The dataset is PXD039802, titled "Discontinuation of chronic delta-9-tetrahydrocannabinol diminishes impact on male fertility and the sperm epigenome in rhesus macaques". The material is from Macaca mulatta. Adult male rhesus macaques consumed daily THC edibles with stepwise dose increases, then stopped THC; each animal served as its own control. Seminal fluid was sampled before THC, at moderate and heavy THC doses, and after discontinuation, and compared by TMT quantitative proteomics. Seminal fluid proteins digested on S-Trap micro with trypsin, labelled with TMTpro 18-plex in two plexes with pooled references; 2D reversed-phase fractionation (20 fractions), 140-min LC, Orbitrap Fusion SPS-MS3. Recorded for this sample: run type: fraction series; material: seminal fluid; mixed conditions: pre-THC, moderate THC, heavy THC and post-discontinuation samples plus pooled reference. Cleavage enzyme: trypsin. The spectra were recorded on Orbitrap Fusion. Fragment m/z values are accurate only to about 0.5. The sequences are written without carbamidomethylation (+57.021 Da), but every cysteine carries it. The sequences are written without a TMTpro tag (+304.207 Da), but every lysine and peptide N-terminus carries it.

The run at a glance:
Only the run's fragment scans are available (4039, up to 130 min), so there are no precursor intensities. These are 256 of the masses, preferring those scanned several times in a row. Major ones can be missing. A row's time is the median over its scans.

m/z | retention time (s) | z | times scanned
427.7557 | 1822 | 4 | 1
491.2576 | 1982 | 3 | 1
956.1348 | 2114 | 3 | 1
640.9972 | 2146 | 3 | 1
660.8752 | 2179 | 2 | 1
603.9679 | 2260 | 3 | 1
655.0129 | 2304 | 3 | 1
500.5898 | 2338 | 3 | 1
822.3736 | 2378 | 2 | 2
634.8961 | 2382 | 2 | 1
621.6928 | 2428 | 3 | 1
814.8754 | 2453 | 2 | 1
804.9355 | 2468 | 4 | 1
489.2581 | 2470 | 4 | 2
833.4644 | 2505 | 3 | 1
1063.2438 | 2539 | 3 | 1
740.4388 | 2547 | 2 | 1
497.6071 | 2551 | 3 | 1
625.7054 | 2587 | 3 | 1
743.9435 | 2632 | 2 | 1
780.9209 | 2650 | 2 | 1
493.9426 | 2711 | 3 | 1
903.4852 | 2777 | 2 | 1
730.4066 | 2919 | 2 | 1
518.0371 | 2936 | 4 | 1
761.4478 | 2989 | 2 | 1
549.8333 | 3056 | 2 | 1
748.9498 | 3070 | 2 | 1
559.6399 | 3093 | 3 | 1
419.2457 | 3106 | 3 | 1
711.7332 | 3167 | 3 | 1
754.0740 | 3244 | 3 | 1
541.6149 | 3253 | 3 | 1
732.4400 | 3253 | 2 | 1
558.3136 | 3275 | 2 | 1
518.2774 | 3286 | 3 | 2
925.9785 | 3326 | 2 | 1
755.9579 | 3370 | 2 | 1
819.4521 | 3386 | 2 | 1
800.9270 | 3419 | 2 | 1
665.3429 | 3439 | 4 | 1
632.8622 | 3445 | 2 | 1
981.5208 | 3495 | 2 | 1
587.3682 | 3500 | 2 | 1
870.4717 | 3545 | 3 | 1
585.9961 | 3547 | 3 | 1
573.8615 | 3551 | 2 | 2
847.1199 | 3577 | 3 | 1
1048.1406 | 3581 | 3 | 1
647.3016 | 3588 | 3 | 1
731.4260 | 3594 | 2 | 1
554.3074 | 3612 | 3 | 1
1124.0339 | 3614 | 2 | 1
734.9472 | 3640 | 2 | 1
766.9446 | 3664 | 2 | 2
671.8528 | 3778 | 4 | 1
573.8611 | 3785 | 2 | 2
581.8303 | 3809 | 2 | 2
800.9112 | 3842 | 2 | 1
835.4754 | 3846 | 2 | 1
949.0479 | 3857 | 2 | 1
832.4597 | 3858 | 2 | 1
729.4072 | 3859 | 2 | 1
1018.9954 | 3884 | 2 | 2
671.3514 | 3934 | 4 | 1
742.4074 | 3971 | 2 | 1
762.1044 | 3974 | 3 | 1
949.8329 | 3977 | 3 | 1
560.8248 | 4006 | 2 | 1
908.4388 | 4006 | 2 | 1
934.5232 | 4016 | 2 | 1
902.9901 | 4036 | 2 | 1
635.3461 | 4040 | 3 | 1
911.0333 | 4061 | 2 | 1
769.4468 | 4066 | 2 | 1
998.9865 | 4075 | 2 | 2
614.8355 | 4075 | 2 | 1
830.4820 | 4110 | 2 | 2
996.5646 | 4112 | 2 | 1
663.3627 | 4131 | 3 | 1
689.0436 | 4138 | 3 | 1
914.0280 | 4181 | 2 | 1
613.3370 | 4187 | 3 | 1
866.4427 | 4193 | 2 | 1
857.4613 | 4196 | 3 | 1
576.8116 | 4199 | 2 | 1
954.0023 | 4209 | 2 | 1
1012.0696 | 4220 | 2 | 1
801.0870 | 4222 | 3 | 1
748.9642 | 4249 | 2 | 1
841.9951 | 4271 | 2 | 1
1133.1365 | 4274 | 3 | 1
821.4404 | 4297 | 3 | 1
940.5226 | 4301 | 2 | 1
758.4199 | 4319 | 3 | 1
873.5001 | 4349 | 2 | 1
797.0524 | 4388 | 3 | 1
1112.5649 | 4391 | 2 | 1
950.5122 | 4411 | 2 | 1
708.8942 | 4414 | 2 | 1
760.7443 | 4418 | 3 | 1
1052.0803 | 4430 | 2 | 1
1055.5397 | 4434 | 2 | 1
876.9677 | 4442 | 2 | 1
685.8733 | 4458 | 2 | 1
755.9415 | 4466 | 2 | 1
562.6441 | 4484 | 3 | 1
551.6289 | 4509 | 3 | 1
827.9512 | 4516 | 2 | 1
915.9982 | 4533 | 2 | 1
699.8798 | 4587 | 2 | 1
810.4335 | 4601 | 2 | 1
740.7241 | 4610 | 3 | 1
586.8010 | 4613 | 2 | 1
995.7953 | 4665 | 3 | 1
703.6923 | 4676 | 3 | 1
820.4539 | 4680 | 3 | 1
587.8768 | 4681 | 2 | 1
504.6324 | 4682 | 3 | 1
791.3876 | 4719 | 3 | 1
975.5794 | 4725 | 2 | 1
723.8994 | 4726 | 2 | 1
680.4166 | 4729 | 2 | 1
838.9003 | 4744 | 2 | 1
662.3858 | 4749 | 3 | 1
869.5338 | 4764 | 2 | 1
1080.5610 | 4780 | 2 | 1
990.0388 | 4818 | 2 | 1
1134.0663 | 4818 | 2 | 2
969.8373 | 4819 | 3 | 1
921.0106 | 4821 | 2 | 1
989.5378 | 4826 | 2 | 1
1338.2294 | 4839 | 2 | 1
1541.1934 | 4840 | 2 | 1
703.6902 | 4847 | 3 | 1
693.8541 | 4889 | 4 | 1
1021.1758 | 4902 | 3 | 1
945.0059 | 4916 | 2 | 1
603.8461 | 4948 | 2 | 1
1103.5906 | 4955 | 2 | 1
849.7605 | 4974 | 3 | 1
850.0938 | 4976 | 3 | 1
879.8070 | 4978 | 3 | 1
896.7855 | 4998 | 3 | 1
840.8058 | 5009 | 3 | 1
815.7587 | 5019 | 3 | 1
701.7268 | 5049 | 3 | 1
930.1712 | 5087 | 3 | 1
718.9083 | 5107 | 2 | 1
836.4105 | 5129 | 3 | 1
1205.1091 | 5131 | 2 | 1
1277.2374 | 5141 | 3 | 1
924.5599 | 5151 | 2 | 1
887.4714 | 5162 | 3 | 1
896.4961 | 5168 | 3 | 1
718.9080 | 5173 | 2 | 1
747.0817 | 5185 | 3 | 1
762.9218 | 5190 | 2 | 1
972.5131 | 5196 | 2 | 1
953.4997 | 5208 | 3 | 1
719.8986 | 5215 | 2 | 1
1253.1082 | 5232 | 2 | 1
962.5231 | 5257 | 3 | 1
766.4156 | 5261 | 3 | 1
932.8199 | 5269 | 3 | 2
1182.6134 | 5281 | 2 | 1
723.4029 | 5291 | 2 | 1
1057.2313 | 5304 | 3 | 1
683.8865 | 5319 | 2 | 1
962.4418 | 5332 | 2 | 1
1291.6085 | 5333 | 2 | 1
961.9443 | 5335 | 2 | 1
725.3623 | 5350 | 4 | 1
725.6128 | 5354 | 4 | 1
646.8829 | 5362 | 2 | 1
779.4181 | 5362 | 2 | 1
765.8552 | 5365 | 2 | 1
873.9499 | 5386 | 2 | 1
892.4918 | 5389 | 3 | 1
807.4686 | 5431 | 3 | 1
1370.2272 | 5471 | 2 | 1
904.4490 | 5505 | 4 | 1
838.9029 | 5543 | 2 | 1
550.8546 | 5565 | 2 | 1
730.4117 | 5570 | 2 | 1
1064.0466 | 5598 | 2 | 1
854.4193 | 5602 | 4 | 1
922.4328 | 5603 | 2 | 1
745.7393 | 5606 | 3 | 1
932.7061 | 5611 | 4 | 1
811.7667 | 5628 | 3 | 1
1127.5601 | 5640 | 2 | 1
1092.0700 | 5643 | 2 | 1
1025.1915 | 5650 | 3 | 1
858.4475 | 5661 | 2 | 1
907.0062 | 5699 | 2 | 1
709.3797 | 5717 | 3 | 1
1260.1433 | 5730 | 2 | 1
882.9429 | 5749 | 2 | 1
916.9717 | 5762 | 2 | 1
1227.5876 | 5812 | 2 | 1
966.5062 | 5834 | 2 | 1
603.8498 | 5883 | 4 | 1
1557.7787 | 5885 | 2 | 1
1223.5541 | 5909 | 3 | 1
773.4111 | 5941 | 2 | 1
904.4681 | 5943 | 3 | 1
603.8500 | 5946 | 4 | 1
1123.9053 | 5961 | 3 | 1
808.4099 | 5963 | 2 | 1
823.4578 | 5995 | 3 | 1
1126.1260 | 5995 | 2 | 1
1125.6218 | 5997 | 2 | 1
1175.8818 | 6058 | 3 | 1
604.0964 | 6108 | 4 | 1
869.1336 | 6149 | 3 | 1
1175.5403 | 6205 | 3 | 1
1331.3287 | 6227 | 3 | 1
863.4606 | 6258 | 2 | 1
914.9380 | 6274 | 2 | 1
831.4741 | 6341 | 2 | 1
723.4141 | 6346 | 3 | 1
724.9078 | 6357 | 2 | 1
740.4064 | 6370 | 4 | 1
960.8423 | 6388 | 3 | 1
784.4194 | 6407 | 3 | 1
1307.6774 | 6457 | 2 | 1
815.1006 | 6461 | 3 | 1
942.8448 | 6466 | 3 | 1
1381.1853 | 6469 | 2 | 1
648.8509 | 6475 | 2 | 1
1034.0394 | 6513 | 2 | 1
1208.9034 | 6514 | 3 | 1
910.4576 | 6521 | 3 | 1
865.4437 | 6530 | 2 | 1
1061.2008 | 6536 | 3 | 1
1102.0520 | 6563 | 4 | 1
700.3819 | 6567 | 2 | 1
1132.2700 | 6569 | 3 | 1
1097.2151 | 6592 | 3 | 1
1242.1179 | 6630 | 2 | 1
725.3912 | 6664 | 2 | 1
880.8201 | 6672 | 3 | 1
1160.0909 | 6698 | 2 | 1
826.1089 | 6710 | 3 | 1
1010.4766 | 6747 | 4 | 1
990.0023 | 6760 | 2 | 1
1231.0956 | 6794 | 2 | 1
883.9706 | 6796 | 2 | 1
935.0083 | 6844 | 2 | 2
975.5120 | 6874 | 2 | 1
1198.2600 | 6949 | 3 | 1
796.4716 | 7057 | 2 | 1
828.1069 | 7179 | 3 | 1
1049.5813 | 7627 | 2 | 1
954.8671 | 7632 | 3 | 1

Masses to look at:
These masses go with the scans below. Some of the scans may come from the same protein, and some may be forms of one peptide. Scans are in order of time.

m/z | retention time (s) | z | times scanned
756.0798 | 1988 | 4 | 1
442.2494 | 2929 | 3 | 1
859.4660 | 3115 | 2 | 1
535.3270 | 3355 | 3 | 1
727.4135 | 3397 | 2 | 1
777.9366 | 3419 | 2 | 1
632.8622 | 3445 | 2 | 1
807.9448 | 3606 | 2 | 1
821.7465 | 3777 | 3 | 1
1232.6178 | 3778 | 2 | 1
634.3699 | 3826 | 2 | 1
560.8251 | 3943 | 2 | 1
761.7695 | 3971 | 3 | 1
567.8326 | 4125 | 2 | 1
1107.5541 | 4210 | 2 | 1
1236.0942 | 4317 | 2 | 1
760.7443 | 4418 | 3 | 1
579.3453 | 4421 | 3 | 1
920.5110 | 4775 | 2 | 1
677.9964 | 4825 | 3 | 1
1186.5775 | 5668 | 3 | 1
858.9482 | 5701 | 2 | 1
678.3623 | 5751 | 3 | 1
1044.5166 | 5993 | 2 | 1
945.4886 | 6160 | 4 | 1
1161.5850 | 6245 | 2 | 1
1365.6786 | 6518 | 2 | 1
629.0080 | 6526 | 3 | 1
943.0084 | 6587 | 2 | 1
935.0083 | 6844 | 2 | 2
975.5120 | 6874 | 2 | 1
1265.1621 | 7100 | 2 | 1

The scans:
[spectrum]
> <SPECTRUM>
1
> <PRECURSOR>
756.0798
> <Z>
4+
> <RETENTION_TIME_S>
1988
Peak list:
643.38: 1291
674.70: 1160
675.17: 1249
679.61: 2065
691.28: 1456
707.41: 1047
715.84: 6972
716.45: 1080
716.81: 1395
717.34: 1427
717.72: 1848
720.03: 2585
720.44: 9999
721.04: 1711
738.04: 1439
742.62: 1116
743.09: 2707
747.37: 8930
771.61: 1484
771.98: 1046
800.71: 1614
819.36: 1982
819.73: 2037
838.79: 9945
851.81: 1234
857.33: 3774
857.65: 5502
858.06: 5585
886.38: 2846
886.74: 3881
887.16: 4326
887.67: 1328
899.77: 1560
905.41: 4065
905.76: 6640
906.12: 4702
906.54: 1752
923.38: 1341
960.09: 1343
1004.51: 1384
Sequence: GSYGSGGGSYGSGGGGGGHGSYGSGSSSGGYR
Probability correct: 60%
Runners-up: none
Labelled peaks: y9 at 857.33 | y23++ at 1004.51

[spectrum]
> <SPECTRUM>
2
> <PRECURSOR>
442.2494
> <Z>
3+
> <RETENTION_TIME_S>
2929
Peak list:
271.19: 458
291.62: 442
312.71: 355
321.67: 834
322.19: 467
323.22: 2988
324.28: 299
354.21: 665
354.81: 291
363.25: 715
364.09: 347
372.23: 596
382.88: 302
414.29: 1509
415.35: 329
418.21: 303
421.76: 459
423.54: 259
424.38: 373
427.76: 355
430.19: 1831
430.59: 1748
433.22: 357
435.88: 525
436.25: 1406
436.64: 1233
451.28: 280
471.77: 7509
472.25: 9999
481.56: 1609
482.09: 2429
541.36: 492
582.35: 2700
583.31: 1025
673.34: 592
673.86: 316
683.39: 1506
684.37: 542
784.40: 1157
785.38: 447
Sequence: HVTTPYFR
Probability correct: 95%
Runners-up: none
Labelled peaks: y2 at 322.19 | y4 at 582.35 | y4++ at 291.62 | y5 at 683.39 | y6 at 784.40 | b2 at 541.36 | b2++ at 271.19 | b3++ at 321.67 | b4++ at 372.23 | a1 at 414.29 | precursor-H2O+++ at 436.25 | y4 13C at 583.31 | y5 13C at 684.37 | y6 13C at 785.38

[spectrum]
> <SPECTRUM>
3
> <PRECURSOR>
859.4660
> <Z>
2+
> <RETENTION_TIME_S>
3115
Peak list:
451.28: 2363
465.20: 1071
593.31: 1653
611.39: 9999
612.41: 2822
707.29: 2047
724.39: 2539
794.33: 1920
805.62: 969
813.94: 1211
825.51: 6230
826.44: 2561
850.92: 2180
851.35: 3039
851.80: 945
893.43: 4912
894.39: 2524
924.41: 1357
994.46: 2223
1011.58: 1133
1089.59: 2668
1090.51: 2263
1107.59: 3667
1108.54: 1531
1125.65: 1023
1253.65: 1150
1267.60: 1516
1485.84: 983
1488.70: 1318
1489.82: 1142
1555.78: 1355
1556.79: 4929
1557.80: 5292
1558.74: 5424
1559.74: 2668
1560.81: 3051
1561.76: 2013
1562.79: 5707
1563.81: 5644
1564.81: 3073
Sequence: CQNSVTICK
Probability correct: 99%
Runners-up: none
Labelled peaks: y1 at 451.28 | y2 at 611.39 | y3 at 724.39 | y4 at 825.51 | y5 at 924.41 | y6 at 1011.58 | y7 at 1125.65 | y8 at 1253.65 | b1 at 465.20 | b2 at 593.31 | b3 at 707.29 | b4 at 794.33 | b5 at 893.43 | b6 at 994.46 | b7 at 1107.59 | b8 at 1267.60 | b7-H2O at 1089.59 | precursor-NH3++ at 851.35 | y2 13C at 612.41 | y4 13C at 826.44 | b5 13C at 894.39

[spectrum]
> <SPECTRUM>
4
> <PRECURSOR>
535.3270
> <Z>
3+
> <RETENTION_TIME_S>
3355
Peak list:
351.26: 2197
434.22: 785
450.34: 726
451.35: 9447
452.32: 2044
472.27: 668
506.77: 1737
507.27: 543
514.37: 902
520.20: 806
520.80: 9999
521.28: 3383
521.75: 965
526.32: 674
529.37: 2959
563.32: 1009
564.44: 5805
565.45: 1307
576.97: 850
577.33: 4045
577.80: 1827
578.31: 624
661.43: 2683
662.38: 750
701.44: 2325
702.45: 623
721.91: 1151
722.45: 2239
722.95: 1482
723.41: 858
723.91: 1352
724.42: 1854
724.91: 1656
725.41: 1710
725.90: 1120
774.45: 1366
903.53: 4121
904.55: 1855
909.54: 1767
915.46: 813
Sequence: EVQIEHIK
Probability correct: 99%
Runners-up: none
Labelled peaks: y1 at 451.35 | y2 at 564.44 | y3 at 701.44 | y3++ at 351.26 | y5++ at 472.27 | b3 at 661.43 | b4 at 774.45 | b5 at 903.53 | b6++ at 520.80 | b7++ at 577.33 | precursor-H2O+++ at 529.37 | y2 13C at 565.45 | b3 13C at 662.38 | y3 13C at 702.45 | b5 13C at 904.55

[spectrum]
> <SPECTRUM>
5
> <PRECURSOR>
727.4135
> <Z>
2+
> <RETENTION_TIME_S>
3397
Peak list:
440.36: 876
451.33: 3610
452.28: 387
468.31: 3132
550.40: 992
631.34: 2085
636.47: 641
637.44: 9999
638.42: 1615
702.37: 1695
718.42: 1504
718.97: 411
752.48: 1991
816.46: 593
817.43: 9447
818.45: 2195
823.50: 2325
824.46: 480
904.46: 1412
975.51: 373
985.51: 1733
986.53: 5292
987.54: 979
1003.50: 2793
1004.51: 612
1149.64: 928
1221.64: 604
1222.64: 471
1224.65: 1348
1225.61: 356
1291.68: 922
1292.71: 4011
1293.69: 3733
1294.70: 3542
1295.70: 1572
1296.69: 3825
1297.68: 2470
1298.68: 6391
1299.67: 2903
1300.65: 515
Sequence: YYADSVK
Probability correct: 99%
Runners-up: none
Labelled peaks: y1 at 451.33 | y2 at 550.40 | y3 at 637.44 | y4 at 752.48 | y5 at 823.50 | y6 at 986.53 | b1 at 468.31 | b2 at 631.34 | b3 at 702.37 | b4 at 817.43 | b5 at 904.46 | b6 at 1003.50 | b6-H2O at 985.51 | a1 at 440.36 | a6 at 975.51 | precursor-H2O++ at 718.42 | y1 13C at 452.28 | y3 13C at 638.42 | b4 13C at 818.45 | y5 13C at 824.46 | y6 13C at 987.54 | b6 13C at 1004.51

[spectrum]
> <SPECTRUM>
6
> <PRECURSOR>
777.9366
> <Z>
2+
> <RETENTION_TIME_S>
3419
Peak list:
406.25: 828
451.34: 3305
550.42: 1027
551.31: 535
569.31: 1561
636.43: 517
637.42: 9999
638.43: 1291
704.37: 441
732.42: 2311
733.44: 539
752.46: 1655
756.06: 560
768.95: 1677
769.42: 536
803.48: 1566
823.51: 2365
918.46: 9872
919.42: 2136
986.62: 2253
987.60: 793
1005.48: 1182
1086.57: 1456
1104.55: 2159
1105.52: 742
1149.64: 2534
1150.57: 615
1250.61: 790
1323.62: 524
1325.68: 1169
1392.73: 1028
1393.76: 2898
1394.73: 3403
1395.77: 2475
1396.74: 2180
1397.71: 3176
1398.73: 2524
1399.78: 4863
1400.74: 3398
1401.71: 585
Against scan 5, the neutral mass is about 101.05 Da heavier. The peaks in common include scan 5's y1, y2, y3, y4, y5 and y6. Moved by the same mass: that scan's b1 to 569.31 (b2 here), b2 to 732.42 (b3 here), b3 to 803.48 (b4 here), b4 to 918.46 (b5 here), b5 to 1005.48 (b6 here).
Sequence: TYYADSVK
Probability correct: 99%
Runners-up: none
Labelled peaks: y1 at 451.34 | y2 at 550.42 | y3 at 637.42 | y4 at 752.46 | y5 at 823.51 | y6 at 986.62 | y7 at 1149.64 | b1 at 406.25 | b2 at 569.31 | b3 at 732.42 | b4 at 803.48 | b5 at 918.46 | b6 at 1005.48 | b7 at 1104.55 | b7-H2O at 1086.57 | a3 at 704.37 | precursor-H2O++ at 768.95 | y3 13C at 638.43 | b3 13C at 733.44 | b5 13C at 919.42 | b7 13C at 1105.52 | y7 13C at 1150.57

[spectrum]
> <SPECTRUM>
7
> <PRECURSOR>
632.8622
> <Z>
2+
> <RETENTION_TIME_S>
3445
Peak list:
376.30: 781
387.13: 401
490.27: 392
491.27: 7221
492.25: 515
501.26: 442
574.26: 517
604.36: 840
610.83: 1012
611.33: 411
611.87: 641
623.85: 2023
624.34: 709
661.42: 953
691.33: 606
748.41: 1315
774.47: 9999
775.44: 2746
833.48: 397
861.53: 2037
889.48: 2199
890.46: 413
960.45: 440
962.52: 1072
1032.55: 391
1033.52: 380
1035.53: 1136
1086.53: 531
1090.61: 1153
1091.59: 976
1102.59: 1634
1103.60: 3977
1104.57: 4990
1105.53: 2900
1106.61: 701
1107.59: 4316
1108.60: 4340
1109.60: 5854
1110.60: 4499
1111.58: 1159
Sequence: ADLSGITGAR
Probability correct: 99%
Runners-up: none
Labelled peaks: y6 at 574.26 | y7 at 661.42 | y8 at 774.47 | y9 at 889.48 | b1 at 376.30 | b2 at 491.27 | b3 at 604.36 | b4 at 691.33 | b5 at 748.41 | b6 at 861.53 | b7 at 962.52 | b9 at 1090.61 | y4-NH3 at 387.13 | a6 at 833.48 | precursor-H2O++ at 623.85 | b2 13C at 492.25 | y8 13C at 775.44 | y9 13C at 890.46 | b9 13C at 1091.59

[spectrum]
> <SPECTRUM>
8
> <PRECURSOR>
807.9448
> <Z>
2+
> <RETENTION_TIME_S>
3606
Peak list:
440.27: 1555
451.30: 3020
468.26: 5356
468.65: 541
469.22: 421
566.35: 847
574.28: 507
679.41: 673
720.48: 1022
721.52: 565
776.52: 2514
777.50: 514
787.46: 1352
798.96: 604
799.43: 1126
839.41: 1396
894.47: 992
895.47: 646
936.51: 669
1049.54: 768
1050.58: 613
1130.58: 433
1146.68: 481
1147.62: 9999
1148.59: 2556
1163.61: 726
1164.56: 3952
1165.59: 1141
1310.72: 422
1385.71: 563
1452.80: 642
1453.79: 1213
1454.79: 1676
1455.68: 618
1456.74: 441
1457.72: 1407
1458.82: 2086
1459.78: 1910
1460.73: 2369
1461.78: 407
Sequence: YPNCPLDK
Probability correct: 99%
Runners-up: none
Labelled peaks: y1 at 451.30 | y2 at 566.35 | y4 at 776.52 | y7 at 1147.62 | y7++ at 574.28 | b1 at 468.26 | b4 at 839.41 | b6 at 1049.54 | b7 at 1164.56 | y7-NH3 at 1130.58 | b7-H2O at 1146.68 | a1 at 440.27 | precursor-H2O++ at 798.96 | y4 13C at 777.50 | y7 13C at 1148.59 | b7 13C at 1165.59

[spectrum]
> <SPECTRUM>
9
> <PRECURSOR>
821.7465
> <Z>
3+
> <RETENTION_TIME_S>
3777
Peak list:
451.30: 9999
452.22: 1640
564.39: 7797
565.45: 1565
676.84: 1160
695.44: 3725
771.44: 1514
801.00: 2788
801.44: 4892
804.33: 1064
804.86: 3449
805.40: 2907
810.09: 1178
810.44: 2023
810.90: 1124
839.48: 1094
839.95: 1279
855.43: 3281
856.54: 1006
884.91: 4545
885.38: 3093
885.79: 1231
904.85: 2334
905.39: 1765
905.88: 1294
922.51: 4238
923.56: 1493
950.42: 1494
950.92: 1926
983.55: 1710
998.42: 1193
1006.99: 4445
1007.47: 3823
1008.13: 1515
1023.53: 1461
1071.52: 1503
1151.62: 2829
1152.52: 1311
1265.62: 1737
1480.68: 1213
Sequence: GEGTCITQNSQQCMLK
Probability correct: 99%
Runners-up: none
Labelled peaks: y1 at 451.30 | y2 at 564.39 | y3 at 695.44 | y4 at 855.43 | y5 at 983.55 | y10++ at 771.44 | b6 at 922.51 | b7 at 1023.53 | b8 at 1151.62 | b9 at 1265.62 | b10++ at 676.84 | b11 at 1480.68 | b12++ at 804.86 | b13++ at 884.91 | b14++ at 950.92 | b15++ at 1006.99 | b15-H2O++ or b15-NH3++ at 998.42 | y1 13C at 452.22 | y2 13C at 565.45 | y4 13C at 856.54 | b6 13C at 923.56 | b8 13C at 1152.52

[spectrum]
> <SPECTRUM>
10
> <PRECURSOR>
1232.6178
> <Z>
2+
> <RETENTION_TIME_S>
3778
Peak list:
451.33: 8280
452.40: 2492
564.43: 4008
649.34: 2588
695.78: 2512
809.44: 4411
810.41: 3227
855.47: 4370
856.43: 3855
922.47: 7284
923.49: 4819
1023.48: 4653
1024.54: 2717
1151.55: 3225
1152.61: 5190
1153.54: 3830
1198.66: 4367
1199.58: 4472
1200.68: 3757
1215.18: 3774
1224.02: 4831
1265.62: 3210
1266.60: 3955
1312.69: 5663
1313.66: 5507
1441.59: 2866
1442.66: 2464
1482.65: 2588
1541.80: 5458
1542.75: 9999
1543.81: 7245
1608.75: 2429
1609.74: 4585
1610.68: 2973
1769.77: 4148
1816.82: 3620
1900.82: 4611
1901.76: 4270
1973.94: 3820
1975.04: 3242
Sequence: GEGTCITQN[Deamidated]SQQCMLK
Probability correct: 35%
Runners-up: GEGTCITQNSQQ[Deamidated]CMLK (confidence 30%); GEGTCITQNSQ[Deamidated]QCMLK (confidence 10%); GEGTCITQNSQQCMLK via the M+1 peak (confidence 10%)
Labelled peaks under the best match: y1 at 451.33 | y2 at 564.43 | y4 at 855.47 | y7 at 1198.66 | y8 at 1313.66 | y9 at 1441.59 | y10 at 1542.75 | y14 at 1973.94 | b4 at 649.34 | b5 at 809.44 | b6 at 922.47 | b7 at 1023.48 | b8 at 1151.55 | b9 at 1266.60 | b12 at 1609.74 | b13 at 1769.77 | b14 at 1900.82 | y1 13C at 452.40 | b6 13C at 923.49 | b7 13C at 1024.54 | y9 13C at 1442.66 | y10 13C at 1543.81 | b12 13C at 1610.68 | b14 13C at 1901.76 | y14 13C at 1975.04

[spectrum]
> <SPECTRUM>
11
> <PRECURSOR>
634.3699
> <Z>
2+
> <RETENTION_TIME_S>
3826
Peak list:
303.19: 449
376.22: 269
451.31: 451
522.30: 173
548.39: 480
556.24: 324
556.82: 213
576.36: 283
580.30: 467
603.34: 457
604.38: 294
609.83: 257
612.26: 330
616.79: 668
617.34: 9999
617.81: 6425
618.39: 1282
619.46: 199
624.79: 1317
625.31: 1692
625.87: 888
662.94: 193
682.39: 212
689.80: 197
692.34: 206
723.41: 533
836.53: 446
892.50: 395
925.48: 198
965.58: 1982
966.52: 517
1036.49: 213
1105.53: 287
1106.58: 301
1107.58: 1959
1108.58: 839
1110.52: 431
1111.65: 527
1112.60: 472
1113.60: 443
Sequence: ATVFLEQR
Probability correct: 98%
Runners-up: none
Labelled peaks: y2 at 303.19 | y5 at 692.34 | y7 at 892.50 | b1 at 376.22 | b3 at 576.36 | b4 at 723.41 | b5 at 836.53 | b6 at 965.58 | a3 at 548.39 | precursor-H2O++ at 625.31 | b6 13C at 966.52

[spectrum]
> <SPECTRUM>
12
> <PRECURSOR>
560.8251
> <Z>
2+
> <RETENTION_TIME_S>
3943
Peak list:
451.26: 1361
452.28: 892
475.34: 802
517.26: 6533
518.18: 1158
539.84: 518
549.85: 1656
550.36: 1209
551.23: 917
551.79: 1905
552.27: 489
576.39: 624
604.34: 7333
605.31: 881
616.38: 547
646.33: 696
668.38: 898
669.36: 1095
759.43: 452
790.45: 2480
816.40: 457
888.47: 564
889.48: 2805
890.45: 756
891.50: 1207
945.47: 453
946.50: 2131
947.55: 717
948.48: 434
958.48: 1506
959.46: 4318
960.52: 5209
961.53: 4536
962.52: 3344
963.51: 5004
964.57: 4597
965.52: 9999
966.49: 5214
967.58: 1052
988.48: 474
Sequence: GLEWVGR
Probability correct: 99%
Runners-up: none
Labelled peaks: y4 at 517.26 | y5 at 646.33 | y6 at 759.43 | b2 at 475.34 | b3 at 604.34 | b4 at 790.45 | b5 at 889.48 | b6 at 946.50 | a3 at 576.39 | precursor-H2O++ at 551.79 | y4 13C at 518.18 | b3 13C at 605.31 | b5 13C at 890.45 | b6 13C at 947.55

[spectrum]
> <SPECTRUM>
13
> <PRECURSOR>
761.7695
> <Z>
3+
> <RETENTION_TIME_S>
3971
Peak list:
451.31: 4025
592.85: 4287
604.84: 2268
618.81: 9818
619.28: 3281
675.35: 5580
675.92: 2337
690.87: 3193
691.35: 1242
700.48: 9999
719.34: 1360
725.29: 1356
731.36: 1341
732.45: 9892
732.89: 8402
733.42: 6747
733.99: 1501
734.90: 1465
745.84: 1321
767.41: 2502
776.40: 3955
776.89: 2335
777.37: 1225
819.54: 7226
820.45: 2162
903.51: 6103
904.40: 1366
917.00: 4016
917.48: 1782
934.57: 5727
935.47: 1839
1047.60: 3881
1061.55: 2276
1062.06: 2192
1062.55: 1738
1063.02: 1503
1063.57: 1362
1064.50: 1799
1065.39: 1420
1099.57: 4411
Sequence: NGVAQEPVHLDSPAIK
Probability correct: 99%
Runners-up: none
Labelled peaks: y1 at 451.31 | y4 at 732.45 | y5 at 819.54 | y6 at 934.57 | y7 at 1047.60 | y8++ at 592.85 | y10++ at 690.87 | b6 at 903.51 | b8 at 1099.57 | b9++ at 618.81 | b10++ at 675.35 | b11++ at 732.89 | b12++ at 776.40 | b15++ at 917.00 | b12-H2O++ at 767.41 | y5 13C at 820.45 | b6 13C at 904.40 | y6 13C at 935.47

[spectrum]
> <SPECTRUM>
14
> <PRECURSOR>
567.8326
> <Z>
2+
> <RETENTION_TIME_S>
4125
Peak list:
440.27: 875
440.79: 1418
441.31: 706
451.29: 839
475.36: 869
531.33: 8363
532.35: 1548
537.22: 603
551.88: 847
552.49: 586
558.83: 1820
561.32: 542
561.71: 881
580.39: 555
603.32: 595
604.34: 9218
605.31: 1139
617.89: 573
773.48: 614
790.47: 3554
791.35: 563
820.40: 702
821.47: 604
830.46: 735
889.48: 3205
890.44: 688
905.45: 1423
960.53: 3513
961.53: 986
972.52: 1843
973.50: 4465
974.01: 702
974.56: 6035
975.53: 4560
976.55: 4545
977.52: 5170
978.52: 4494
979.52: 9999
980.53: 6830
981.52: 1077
Sequence: GLEWLGR
Probability correct: 55%
Runners-up: GLEWVAR (confidence 5%)
More than one sequence is compatible with the scan.
Labelled peaks under the best match: y4 at 531.33 | y6 at 773.48 | b2 at 475.36 | b3 at 604.34 | b4 at 790.47 | b6 at 960.53 | precursor-H2O++ at 558.83 | y4 13C at 532.35 | b3 13C at 605.31 | b4 13C at 791.35 | b6 13C at 961.53

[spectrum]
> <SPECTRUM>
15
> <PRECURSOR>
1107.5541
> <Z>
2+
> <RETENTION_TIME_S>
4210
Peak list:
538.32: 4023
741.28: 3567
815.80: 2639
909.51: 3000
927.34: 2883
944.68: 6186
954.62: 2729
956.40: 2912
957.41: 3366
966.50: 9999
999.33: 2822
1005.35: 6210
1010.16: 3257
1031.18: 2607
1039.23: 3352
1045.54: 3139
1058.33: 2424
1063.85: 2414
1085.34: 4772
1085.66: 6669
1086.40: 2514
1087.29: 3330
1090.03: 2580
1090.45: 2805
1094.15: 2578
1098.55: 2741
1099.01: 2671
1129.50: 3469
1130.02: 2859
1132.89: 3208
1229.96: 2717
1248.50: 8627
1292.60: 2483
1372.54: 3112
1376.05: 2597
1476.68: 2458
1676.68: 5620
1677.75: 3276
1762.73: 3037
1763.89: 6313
Sequence: FCETNEYGGNSLSK
Probability correct: 99%
Runners-up: none
Labelled peaks: y2 at 538.32 | y6 at 909.51 | y7 at 966.50 | y8 at 1129.50 | y10 at 1372.54 | y13 at 1762.73 | b3 at 741.28 | b5 at 956.40 | b6 at 1085.34 | b7 at 1248.50 | b10 at 1476.68 | b12 at 1676.68 | precursor-H2O++ at 1098.55 | b12 13C at 1677.75

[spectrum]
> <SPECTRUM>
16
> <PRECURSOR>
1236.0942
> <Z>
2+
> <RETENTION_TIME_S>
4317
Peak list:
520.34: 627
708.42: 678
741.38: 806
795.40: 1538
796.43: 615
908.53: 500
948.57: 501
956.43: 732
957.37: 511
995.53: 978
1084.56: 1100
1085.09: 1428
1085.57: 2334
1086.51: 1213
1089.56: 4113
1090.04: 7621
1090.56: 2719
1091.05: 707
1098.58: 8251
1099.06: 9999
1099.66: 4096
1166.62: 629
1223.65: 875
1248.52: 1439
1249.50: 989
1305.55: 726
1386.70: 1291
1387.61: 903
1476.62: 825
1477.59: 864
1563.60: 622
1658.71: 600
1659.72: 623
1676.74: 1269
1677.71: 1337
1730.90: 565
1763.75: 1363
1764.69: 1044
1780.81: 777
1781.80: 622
Compared with scan 15, the neutral mass is about 257.08 Da heavier. The peaks in common include that scan's b3, b5, b6, b7, b10 and b12. Moved by the same mass: that scan's y2 to 795.40 (y4 here), y6 to 1166.62 (y8 here), y7 to 1223.65 (y9 here), y8 to 1386.70 (y10 here).
Sequence: FCETNEYGGNSLSKPC
Probability correct: 99%
Runners-up: none
Labelled peaks: y3 at 708.42 | y4 at 795.40 | y5 at 908.53 | y6 at 995.53 | y8 at 1166.62 | y9 at 1223.65 | y10 at 1386.70 | y13 at 1730.90 | b3 at 741.38 | b5 at 956.43 | b6 at 1085.57 | b7 at 1248.52 | b8 at 1305.55 | b10 at 1476.62 | b11 at 1563.60 | b12 at 1676.74 | b13 at 1763.75 | b14++ at 1098.58 | b12-H2O at 1658.71 | b14-H2O++ at 1089.56 | y4 13C at 796.43 | b5 13C at 957.37 | b6 13C at 1086.51 | b7 13C at 1249.50 | y10 13C at 1387.61 | b10 13C at 1477.59 | b12 13C at 1677.71 | b13 13C at 1764.69

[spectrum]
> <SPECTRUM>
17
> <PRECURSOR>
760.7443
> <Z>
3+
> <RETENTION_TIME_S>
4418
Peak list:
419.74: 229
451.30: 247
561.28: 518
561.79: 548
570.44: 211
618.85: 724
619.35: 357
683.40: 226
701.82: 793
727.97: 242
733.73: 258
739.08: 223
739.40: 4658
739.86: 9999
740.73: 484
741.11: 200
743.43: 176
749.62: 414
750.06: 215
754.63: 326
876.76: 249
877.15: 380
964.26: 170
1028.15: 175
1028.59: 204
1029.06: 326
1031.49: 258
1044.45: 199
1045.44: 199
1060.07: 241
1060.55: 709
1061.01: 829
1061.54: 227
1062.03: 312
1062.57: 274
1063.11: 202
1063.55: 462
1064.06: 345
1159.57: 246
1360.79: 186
Sequence: TKPADDEM[Oxidation]LFIYGR
Probability correct: 90%
Runners-up: none
Labelled peaks: y8 at 1044.45 | y9 at 1159.57 | b2++ at 419.74 | b6++ at 618.85 | b7++ at 683.40

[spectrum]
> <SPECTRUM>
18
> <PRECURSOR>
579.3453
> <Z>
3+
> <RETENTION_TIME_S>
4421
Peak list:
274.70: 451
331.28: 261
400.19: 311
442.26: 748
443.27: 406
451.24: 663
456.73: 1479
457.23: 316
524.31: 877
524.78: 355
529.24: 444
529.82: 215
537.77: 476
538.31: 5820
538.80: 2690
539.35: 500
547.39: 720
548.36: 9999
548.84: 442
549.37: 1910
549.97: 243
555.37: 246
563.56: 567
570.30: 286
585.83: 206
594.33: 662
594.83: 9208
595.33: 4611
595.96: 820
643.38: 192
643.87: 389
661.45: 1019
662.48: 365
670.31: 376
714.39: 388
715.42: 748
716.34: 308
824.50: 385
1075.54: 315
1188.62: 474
Sequence: HIDELYLPK
Probability correct: 99%
Runners-up: none
Labelled peaks: y1 at 451.24 | y2 at 548.36 | y2++ at 274.70 | y3 at 661.45 | y3++ at 331.28 | y4 at 824.50 | b1 at 442.26 | b2 at 555.37 | b3 at 670.31 | b4++ at 400.19 | b5++ at 456.73 | b6 at 1075.54 | b6++ at 538.31 | b7 at 1188.62 | b7++ at 594.83 | y3-H2O at 643.38 | y6-H2O++ at 524.78 | b6-H2O++ at 529.24 | b7-H2O++ at 585.83 | y3 13C at 662.48

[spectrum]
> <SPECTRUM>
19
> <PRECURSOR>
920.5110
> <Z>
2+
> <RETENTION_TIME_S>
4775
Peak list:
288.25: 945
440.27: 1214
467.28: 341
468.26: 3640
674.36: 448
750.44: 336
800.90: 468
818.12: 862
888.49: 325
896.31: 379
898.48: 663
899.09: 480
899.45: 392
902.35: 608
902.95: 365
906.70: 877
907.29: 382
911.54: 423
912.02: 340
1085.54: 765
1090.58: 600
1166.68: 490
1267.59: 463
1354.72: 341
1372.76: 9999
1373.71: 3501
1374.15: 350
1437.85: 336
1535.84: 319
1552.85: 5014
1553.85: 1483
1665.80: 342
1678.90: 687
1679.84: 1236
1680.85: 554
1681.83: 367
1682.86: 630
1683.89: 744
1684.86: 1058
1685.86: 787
Sequence: YPGQTTTLTGLDIR
Probability correct: 99%
Runners-up: none
Labelled peaks: y2 at 288.25 | y6 at 674.36 | y8 at 888.49 | y10 at 1090.58 | y13 at 1372.76 | b1 at 468.26 | b4 at 750.44 | b8 at 1166.68 | b9 at 1267.59 | b11 at 1437.85 | b12 at 1552.85 | b13 at 1665.80 | y13-H2O at 1354.72 | b12-NH3 at 1535.84 | a1 at 440.27 | precursor-H2O++ at 911.54 | y13 13C at 1373.71 | b12 13C at 1553.85

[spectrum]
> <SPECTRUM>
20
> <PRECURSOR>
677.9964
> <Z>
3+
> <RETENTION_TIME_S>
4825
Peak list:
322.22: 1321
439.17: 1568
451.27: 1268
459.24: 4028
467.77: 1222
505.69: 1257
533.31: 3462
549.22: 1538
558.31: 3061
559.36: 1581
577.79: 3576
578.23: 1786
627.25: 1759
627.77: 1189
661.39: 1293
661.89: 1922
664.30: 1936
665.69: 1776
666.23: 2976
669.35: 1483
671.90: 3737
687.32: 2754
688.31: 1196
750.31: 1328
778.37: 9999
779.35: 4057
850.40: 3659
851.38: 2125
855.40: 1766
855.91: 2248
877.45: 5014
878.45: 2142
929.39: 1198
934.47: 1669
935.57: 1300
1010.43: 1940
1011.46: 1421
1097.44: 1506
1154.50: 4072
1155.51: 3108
Sequence: not identified

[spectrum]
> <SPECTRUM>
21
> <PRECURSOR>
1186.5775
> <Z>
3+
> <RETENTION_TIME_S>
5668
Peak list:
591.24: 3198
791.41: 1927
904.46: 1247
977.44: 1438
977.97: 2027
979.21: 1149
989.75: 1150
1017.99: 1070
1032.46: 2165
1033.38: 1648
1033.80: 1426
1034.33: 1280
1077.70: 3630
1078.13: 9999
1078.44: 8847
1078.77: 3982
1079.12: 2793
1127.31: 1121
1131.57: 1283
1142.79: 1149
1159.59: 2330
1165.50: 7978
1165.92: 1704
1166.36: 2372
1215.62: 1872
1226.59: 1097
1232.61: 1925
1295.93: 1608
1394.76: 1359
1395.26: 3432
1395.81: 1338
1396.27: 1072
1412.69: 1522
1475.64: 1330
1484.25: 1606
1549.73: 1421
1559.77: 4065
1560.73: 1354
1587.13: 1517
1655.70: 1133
Sequence: LTGYETQEGEFPM[Oxidation]VNN[Deamidated]GHTVQISLPSTMR
Probability correct: 75%
Runners-up: LTGYETQEGEFPM[Oxidation]VN[Deamidated]NGHTVQISLPSTMR (confidence 10%)
Localization is not certain.
Labelled peaks under the best match: y5 at 591.24 | y7 at 791.41 | y8 at 904.46 | y9 at 1032.46 | y10 at 1131.57 | y11 at 1232.61 | y15 at 1655.70 | b8 at 1226.59 | b10 at 1412.69 | b11 at 1559.77 | b24++ at 1484.25 | y11-NH3 at 1215.62 | y9 13C at 1033.38 | b11 13C at 1560.73

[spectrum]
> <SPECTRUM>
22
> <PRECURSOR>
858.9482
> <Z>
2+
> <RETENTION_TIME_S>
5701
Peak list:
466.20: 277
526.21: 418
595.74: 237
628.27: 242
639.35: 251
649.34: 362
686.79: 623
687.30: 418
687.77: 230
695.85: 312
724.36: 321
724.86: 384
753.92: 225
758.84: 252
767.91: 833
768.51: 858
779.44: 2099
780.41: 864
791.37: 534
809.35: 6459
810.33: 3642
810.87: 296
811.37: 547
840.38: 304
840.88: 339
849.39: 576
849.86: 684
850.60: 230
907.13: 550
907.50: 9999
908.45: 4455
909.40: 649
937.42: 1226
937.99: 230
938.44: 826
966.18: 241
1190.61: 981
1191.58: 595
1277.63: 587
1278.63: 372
Sequence: CTWGPSESGK
Probability correct: 50%
Runners-up: none
Labelled peaks: y6 at 908.45 | b4 at 809.35 | b4-H2O at 791.37 | precursor-H2O++ at 849.86 | b4 13C at 810.33 | y6 13C at 909.40

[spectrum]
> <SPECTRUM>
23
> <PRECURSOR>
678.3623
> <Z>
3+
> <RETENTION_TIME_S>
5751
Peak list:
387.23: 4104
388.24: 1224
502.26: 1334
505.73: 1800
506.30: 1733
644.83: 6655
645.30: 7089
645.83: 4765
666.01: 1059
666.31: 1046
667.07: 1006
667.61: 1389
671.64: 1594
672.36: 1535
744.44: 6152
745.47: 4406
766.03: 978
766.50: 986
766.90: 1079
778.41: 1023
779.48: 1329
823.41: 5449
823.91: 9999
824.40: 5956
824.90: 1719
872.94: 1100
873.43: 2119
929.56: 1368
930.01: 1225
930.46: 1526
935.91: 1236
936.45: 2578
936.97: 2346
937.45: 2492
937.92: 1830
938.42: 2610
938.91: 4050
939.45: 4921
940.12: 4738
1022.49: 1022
Sequence: FSLSRDYDLEDVLR via the M+1 peak
Probability correct: 90%
Runners-up: none
Labelled peaks: y3 at 387.23 | y4 at 502.26 | y6 at 744.44 | y8 at 1022.49 | b6++ at 505.73 | b8++ at 645.30 | b10++ at 766.03 | b11++ at 823.91 | b12++ at 873.43 | b13++ at 929.56 | precursor-H2O+++ at 672.36 | y3 13C at 388.24

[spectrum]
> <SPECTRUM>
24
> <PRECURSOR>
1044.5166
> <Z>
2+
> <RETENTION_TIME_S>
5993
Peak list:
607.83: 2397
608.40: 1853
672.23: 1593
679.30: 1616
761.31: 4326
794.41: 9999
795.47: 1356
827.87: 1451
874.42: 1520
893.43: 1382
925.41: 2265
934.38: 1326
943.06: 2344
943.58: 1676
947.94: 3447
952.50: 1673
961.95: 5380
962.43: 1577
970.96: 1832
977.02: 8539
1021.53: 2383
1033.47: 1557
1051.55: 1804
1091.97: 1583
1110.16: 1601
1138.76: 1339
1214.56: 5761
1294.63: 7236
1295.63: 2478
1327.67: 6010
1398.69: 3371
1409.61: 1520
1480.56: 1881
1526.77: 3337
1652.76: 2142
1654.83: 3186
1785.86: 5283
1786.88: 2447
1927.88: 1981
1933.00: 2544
Sequence: MTAADGTVYIAQQMHF
Probability correct: 99%
Runners-up: none
Labelled peaks: y6 at 761.31 | y7 at 874.42 | y11 at 1294.63 | y12 at 1409.61 | y13 at 1480.56 | y15 at 1652.76 | b3 at 608.40 | b4 at 679.30 | b5 at 794.41 | b7 at 952.50 | b8 at 1051.55 | b9 at 1214.56 | b10 at 1327.67 | b11 at 1398.69 | b12 at 1526.77 | b13 at 1654.83 | b14 at 1785.86 | b15++ at 961.95 | y5-H2O at 672.23 | b7-H2O at 934.38 | b8-H2O at 1033.47 | b5 13C at 795.47 | y11 13C at 1295.63 | b14 13C at 1786.88

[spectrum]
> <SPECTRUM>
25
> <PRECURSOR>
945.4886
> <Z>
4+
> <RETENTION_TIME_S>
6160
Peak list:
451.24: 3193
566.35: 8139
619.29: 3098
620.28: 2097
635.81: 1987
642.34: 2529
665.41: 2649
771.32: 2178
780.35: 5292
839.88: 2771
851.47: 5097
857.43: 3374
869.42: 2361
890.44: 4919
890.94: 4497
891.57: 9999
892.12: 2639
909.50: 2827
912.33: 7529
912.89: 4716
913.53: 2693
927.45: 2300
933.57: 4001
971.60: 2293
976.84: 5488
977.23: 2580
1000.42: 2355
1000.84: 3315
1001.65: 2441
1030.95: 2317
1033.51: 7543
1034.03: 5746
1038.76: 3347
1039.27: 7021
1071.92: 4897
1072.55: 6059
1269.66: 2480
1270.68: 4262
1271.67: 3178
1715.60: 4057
Sequence: FPVFNPATEEELCQVEEGDKADVDK
Probability correct: 90%
Runners-up: none
Labelled peaks: y1 at 451.24 | y2 at 566.35 | y3 at 665.41 | y4 at 780.35 | y5 at 851.47 | y10++ at 857.43 | b5 at 909.50 | b12++ at 839.88 | b15++ at 1033.51

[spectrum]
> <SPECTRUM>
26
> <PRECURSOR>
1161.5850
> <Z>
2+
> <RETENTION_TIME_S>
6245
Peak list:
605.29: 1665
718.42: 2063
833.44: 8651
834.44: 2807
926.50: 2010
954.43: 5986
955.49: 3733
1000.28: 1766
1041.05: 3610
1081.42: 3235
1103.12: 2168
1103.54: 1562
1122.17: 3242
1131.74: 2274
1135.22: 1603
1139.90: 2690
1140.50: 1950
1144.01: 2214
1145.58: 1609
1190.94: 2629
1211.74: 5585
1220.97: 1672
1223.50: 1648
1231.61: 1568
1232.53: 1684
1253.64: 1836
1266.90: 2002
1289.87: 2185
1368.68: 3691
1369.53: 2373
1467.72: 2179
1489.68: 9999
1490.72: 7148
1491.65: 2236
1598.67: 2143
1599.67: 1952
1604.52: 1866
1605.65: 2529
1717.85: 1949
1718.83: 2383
Sequence: TQALDGTVYDVMFVSTDR
Probability correct: 90%
Runners-up: none
Labelled peaks: y8 at 954.43 | y10 at 1232.53 | y13 at 1489.68 | y15 at 1717.85 | b3 at 605.29 | b4 at 718.42 | b5 at 833.44 | b9 at 1253.64 | b10 at 1368.68 | b11 at 1467.72 | b12 at 1598.67 | b5 13C at 834.44 | y8 13C at 955.49 | b10 13C at 1369.53 | y13 13C at 1490.72 | b12 13C at 1599.67 | y15 13C at 1718.83

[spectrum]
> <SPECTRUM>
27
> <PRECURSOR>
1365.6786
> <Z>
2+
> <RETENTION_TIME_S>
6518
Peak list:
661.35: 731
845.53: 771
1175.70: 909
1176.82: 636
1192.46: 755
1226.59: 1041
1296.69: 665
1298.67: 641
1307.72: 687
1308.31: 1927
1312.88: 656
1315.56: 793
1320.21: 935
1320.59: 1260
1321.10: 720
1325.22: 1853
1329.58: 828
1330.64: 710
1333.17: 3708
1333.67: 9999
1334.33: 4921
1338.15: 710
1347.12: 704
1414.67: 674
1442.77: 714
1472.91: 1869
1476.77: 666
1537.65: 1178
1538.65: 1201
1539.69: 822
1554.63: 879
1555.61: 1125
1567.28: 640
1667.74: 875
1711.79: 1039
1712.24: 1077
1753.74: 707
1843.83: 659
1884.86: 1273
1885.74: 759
Sequence: DLQAICGISCDELSSM[Oxidation]VLELR via the M+1 peak
Probability correct: 90%
Runners-up: none
Labelled peaks: y10 at 1192.46 | y11 at 1307.72 | y13 at 1554.63 | y14 at 1667.74 | y16 at 1884.86 | b3 at 661.35 | b5 at 845.53 | b8 at 1175.70 | b11 at 1537.65 | b8 13C at 1176.82 | b11 13C at 1538.65 | y16 13C at 1885.74

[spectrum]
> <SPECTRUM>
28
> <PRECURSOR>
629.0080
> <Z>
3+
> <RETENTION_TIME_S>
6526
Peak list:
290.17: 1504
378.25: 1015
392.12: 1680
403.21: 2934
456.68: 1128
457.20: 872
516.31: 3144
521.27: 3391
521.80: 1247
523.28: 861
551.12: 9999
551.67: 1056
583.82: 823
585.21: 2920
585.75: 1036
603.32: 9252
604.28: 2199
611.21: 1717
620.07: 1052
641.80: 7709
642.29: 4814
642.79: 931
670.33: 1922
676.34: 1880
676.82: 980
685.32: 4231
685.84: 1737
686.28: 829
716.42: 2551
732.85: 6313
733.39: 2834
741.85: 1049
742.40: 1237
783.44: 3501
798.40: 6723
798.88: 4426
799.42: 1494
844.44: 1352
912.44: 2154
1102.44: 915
Sequence: AM[Oxidation]FIEEQLSLLDR
Probability correct: 99%
Runners-up: none
Labelled peaks: y2 at 290.17 | y3 at 403.21 | y4 at 516.31 | y5 at 603.32 | y6 at 716.42 | y7 at 844.44 | y9 at 1102.44 | y9++ at 551.67 | b2 at 523.28 | b3 at 670.33 | b4 at 783.44 | b5 at 912.44 | b5++ at 456.68 | b6++ at 521.27 | b7++ at 585.21 | b8++ at 641.80 | b9++ at 685.32 | b10++ at 741.85 | b11++ at 798.40 | b9-H2O++ at 676.34 | b10-H2O++ at 732.85 | y5 13C at 604.28

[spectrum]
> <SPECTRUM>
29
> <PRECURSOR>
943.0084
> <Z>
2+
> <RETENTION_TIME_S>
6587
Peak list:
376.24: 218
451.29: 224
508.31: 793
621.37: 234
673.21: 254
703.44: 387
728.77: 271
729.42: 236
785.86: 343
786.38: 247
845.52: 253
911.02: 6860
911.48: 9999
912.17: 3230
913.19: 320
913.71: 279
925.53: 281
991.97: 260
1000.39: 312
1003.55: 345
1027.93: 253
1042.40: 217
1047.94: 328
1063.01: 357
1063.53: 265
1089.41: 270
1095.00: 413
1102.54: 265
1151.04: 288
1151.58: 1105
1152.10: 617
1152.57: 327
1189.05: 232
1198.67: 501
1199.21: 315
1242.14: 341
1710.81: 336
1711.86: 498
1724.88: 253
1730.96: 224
Sequence: AM[Oxidation]FIEEQLSLLDR
Probability correct: 30%
Runners-up: none
Labelled peaks: y9 at 1102.54 | b1 at 376.24 | b12 at 1710.81 | y10-NH3 at 1198.67 | b7-H2O at 1151.58

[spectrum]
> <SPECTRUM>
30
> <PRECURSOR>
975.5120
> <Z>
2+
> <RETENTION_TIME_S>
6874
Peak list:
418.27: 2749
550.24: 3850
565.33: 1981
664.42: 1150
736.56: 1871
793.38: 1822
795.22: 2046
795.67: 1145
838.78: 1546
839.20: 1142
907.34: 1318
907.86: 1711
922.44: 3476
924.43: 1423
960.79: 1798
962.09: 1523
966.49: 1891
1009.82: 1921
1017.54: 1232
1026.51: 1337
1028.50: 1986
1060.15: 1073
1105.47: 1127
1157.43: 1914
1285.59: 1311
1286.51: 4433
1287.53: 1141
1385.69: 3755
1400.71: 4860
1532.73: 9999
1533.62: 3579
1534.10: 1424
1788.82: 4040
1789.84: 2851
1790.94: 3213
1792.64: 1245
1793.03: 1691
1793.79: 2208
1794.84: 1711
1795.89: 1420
Sequence: IFVEESIYDEFVR
Probability correct: 99%
Runners-up: none
Labelled peaks: y4 at 550.24 | y8 at 1028.50 | y9 at 1157.43 | y10 at 1286.51 | y11 at 1385.69 | y12 at 1532.73 | b1 at 418.27 | b2 at 565.33 | b3 at 664.42 | b4 at 793.38 | b5 at 922.44 | b8 at 1285.59 | b9 at 1400.71 | y7-NH3 at 924.43 | precursor-H2O++ at 966.49 | y10 13C at 1287.53 | y12 13C at 1533.62

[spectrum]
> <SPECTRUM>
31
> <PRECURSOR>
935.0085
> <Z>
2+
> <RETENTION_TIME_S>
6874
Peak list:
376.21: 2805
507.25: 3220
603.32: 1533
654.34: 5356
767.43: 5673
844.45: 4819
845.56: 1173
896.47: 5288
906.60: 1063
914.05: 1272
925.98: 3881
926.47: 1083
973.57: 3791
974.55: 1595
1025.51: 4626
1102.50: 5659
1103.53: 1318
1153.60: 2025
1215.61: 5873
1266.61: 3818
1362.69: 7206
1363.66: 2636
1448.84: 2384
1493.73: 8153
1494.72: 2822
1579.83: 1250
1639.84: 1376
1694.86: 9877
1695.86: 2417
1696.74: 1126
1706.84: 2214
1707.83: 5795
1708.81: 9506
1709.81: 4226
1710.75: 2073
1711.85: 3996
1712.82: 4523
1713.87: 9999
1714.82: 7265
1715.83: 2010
Against scan 28, this peptide measures about 16.00 Da lighter. Recurring here: scan 28's y5, y7 and y9. Shifted by that mass: that scan's b2 to 507.25, b3 to 654.34, b4 to 767.43, b5 to 896.47.
Sequence: AMFIEEQLSLLDR
Probability correct: 99%
Runners-up: none
Labelled peaks: y5 at 603.32 | y7 at 844.45 | y8 at 973.57 | y9 at 1102.50 | y10 at 1215.61 | y11 at 1362.69 | y12 at 1493.73 | b1 at 376.21 | b2 at 507.25 | b3 at 654.34 | b4 at 767.43 | b5 at 896.47 | b6 at 1025.51 | b7 at 1153.60 | b8 at 1266.61 | b11 at 1579.83 | b12 at 1694.86 | b10-H2O at 1448.84 | precursor-H2O++ at 925.98 | y7 13C at 845.56 | y8 13C at 974.55 | y9 13C at 1103.53 | y11 13C at 1363.66 | y12 13C at 1494.72 | b12 13C at 1695.86

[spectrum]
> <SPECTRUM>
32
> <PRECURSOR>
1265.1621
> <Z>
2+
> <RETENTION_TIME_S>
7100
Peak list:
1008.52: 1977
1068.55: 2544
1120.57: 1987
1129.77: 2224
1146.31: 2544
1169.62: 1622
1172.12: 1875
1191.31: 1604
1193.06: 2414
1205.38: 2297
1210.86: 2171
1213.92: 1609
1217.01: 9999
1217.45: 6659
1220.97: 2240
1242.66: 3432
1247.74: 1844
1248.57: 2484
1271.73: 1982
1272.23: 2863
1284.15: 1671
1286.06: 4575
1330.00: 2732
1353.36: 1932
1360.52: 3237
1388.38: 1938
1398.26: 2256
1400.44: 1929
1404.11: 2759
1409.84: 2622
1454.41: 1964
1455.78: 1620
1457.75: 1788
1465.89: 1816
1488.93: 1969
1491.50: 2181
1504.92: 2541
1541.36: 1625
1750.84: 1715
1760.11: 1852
Sequence: LYGSEAFATDFQDSAVAK via the M+1 peak
Probability correct: 25%
Runners-up: none
Labelled peaks: y8 at 1169.62

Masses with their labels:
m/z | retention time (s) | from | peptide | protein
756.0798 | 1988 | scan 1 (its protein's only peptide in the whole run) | GSYGSGGGSYGSGGGGGGHGSYGSGSSSGGYR (uncertain) | Keratin, type II cytoskeletal 1 (A0A8J8YEW4) (or a close relative), if the peptide is right (rests on one peptide)
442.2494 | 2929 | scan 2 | HVTTPYFR | SERPINA3
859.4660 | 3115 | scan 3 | CQNSVTICK | THBS1
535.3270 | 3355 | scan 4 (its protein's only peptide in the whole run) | EVQIEHIK | CMBL (rests on one peptide)
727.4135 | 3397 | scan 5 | YYADSVK | Ig-like domain-containing protein (G8F172)
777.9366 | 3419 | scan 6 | TYYADSVK | Ig-like domain-containing protein (G8F172)
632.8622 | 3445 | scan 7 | ADLSGITGAR | SERPINA3
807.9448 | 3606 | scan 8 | YPNCPLDK | SERPINA3
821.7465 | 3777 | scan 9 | GEGTCITQNSQQCMLK | ACRV1
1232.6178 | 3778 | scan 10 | GEGTCITQN[Deamidated]SQQCMLK (modification uncertain) | ACRV1
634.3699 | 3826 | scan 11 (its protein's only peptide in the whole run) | ATVFLEQR | C20H16orf89 (rests on one peptide)
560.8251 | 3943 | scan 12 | GLEWVGR | a variant or close relative of Ig-like domain-containing protein (G8F172)
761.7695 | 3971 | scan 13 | NGVAQEPVHLDSPAIK | A1BG
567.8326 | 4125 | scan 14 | GLEWLGR (uncertain) | Ig-like domain-containing protein (G7MWV9), if the peptide is right
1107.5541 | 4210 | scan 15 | FCETNEYGGNSLSK | ELSPBP1
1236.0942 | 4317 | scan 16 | FCETNEYGGNSLSKPC | ELSPBP1
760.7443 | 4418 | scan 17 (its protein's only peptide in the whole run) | TKPADDEM[Oxidation]LFIYGR | DBI (rests on one peptide)
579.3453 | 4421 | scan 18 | HIDELYLPK | SERPINA3
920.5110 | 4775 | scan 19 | YPGQTTTLTGLDIR | CA6
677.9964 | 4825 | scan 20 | unknown | -
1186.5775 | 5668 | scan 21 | LTGYETQEGEFPM[Oxidation]VNN[Deamidated]GHTVQISLPSTMR (site uncertain) | CA6
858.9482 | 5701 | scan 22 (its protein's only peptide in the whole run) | CTWGPSESGK (uncertain) | non-specific serine/threonine protein kinase (G7N128), if the peptide is right (rests on one peptide)
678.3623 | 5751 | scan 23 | FSLSRDYDLEDVLR via the M+1 peak | SERPINA3
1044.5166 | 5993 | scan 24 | MTAADGTVYIAQQMHF | CA6
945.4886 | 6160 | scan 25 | FPVFNPATEEELCQVEEGDKADVDK | ALDH1A1
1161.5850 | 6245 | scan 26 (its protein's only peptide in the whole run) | TQALDGTVYDVMFVSTDR | SEMA4D (rests on one peptide)
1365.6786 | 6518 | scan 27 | DLQAICGISCDELSSM[Oxidation]VLELR via the M+1 peak | THBS1
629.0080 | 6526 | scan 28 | AM[Oxidation]FIEEQLSLLDR | SERPINA3
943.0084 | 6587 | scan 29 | AM[Oxidation]FIEEQLSLLDR (only a guess) | SERPINA3, if the peptide is right
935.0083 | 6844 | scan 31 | AMFIEEQLSLLDR | SERPINA3
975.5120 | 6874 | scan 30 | IFVEESIYDEFVR | ALDH1A1
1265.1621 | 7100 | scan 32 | LYGSEAFATDFQDSAVAK via the M+1 peak (only a guess) | SERPINA3, if the peptide is right

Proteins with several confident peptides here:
- Scans 2, 7, 8, 18, 23, 28 and 31: 6 peptides of Serpin family A member 3 (SERPINA3, F6SL92). These scans cover residues 24-31, 140-152, 248-255, 307-329 and 341-350 of its 423 residues. Scans 29 and 32 may belong here too.
- Scans 3 and 27: 2 peptides of Thrombospondin-1 (THBS1, F6WIY2). These scans cover residues 265-285 and 341-349 of its 1170 residues.
- Scans 5, 6 and 12: 3 peptides of Ig-like domain-containing protein (EGK_21453, G8F172) or of its close relatives.
- Scans 15 and 16: 2 peptides of Epididymal sperm-binding protein 1 (ELSPBP1, D1YSI4). These scans cover residues 114-129 of its 223 residues.
- Scans 19, 21 and 24: 3 peptides of Carbonic anhydrase (CA6, F7GGG0). These scans cover residues 72-116 and 193-206 of its 336 residues.
- Scans 25 and 30: 2 peptides of aldehyde dehydrogenase (NAD(+)) (ALDH1A1, A0A5F7ZL92). These scans cover residues 64-88 and 335-347 of its 527 residues.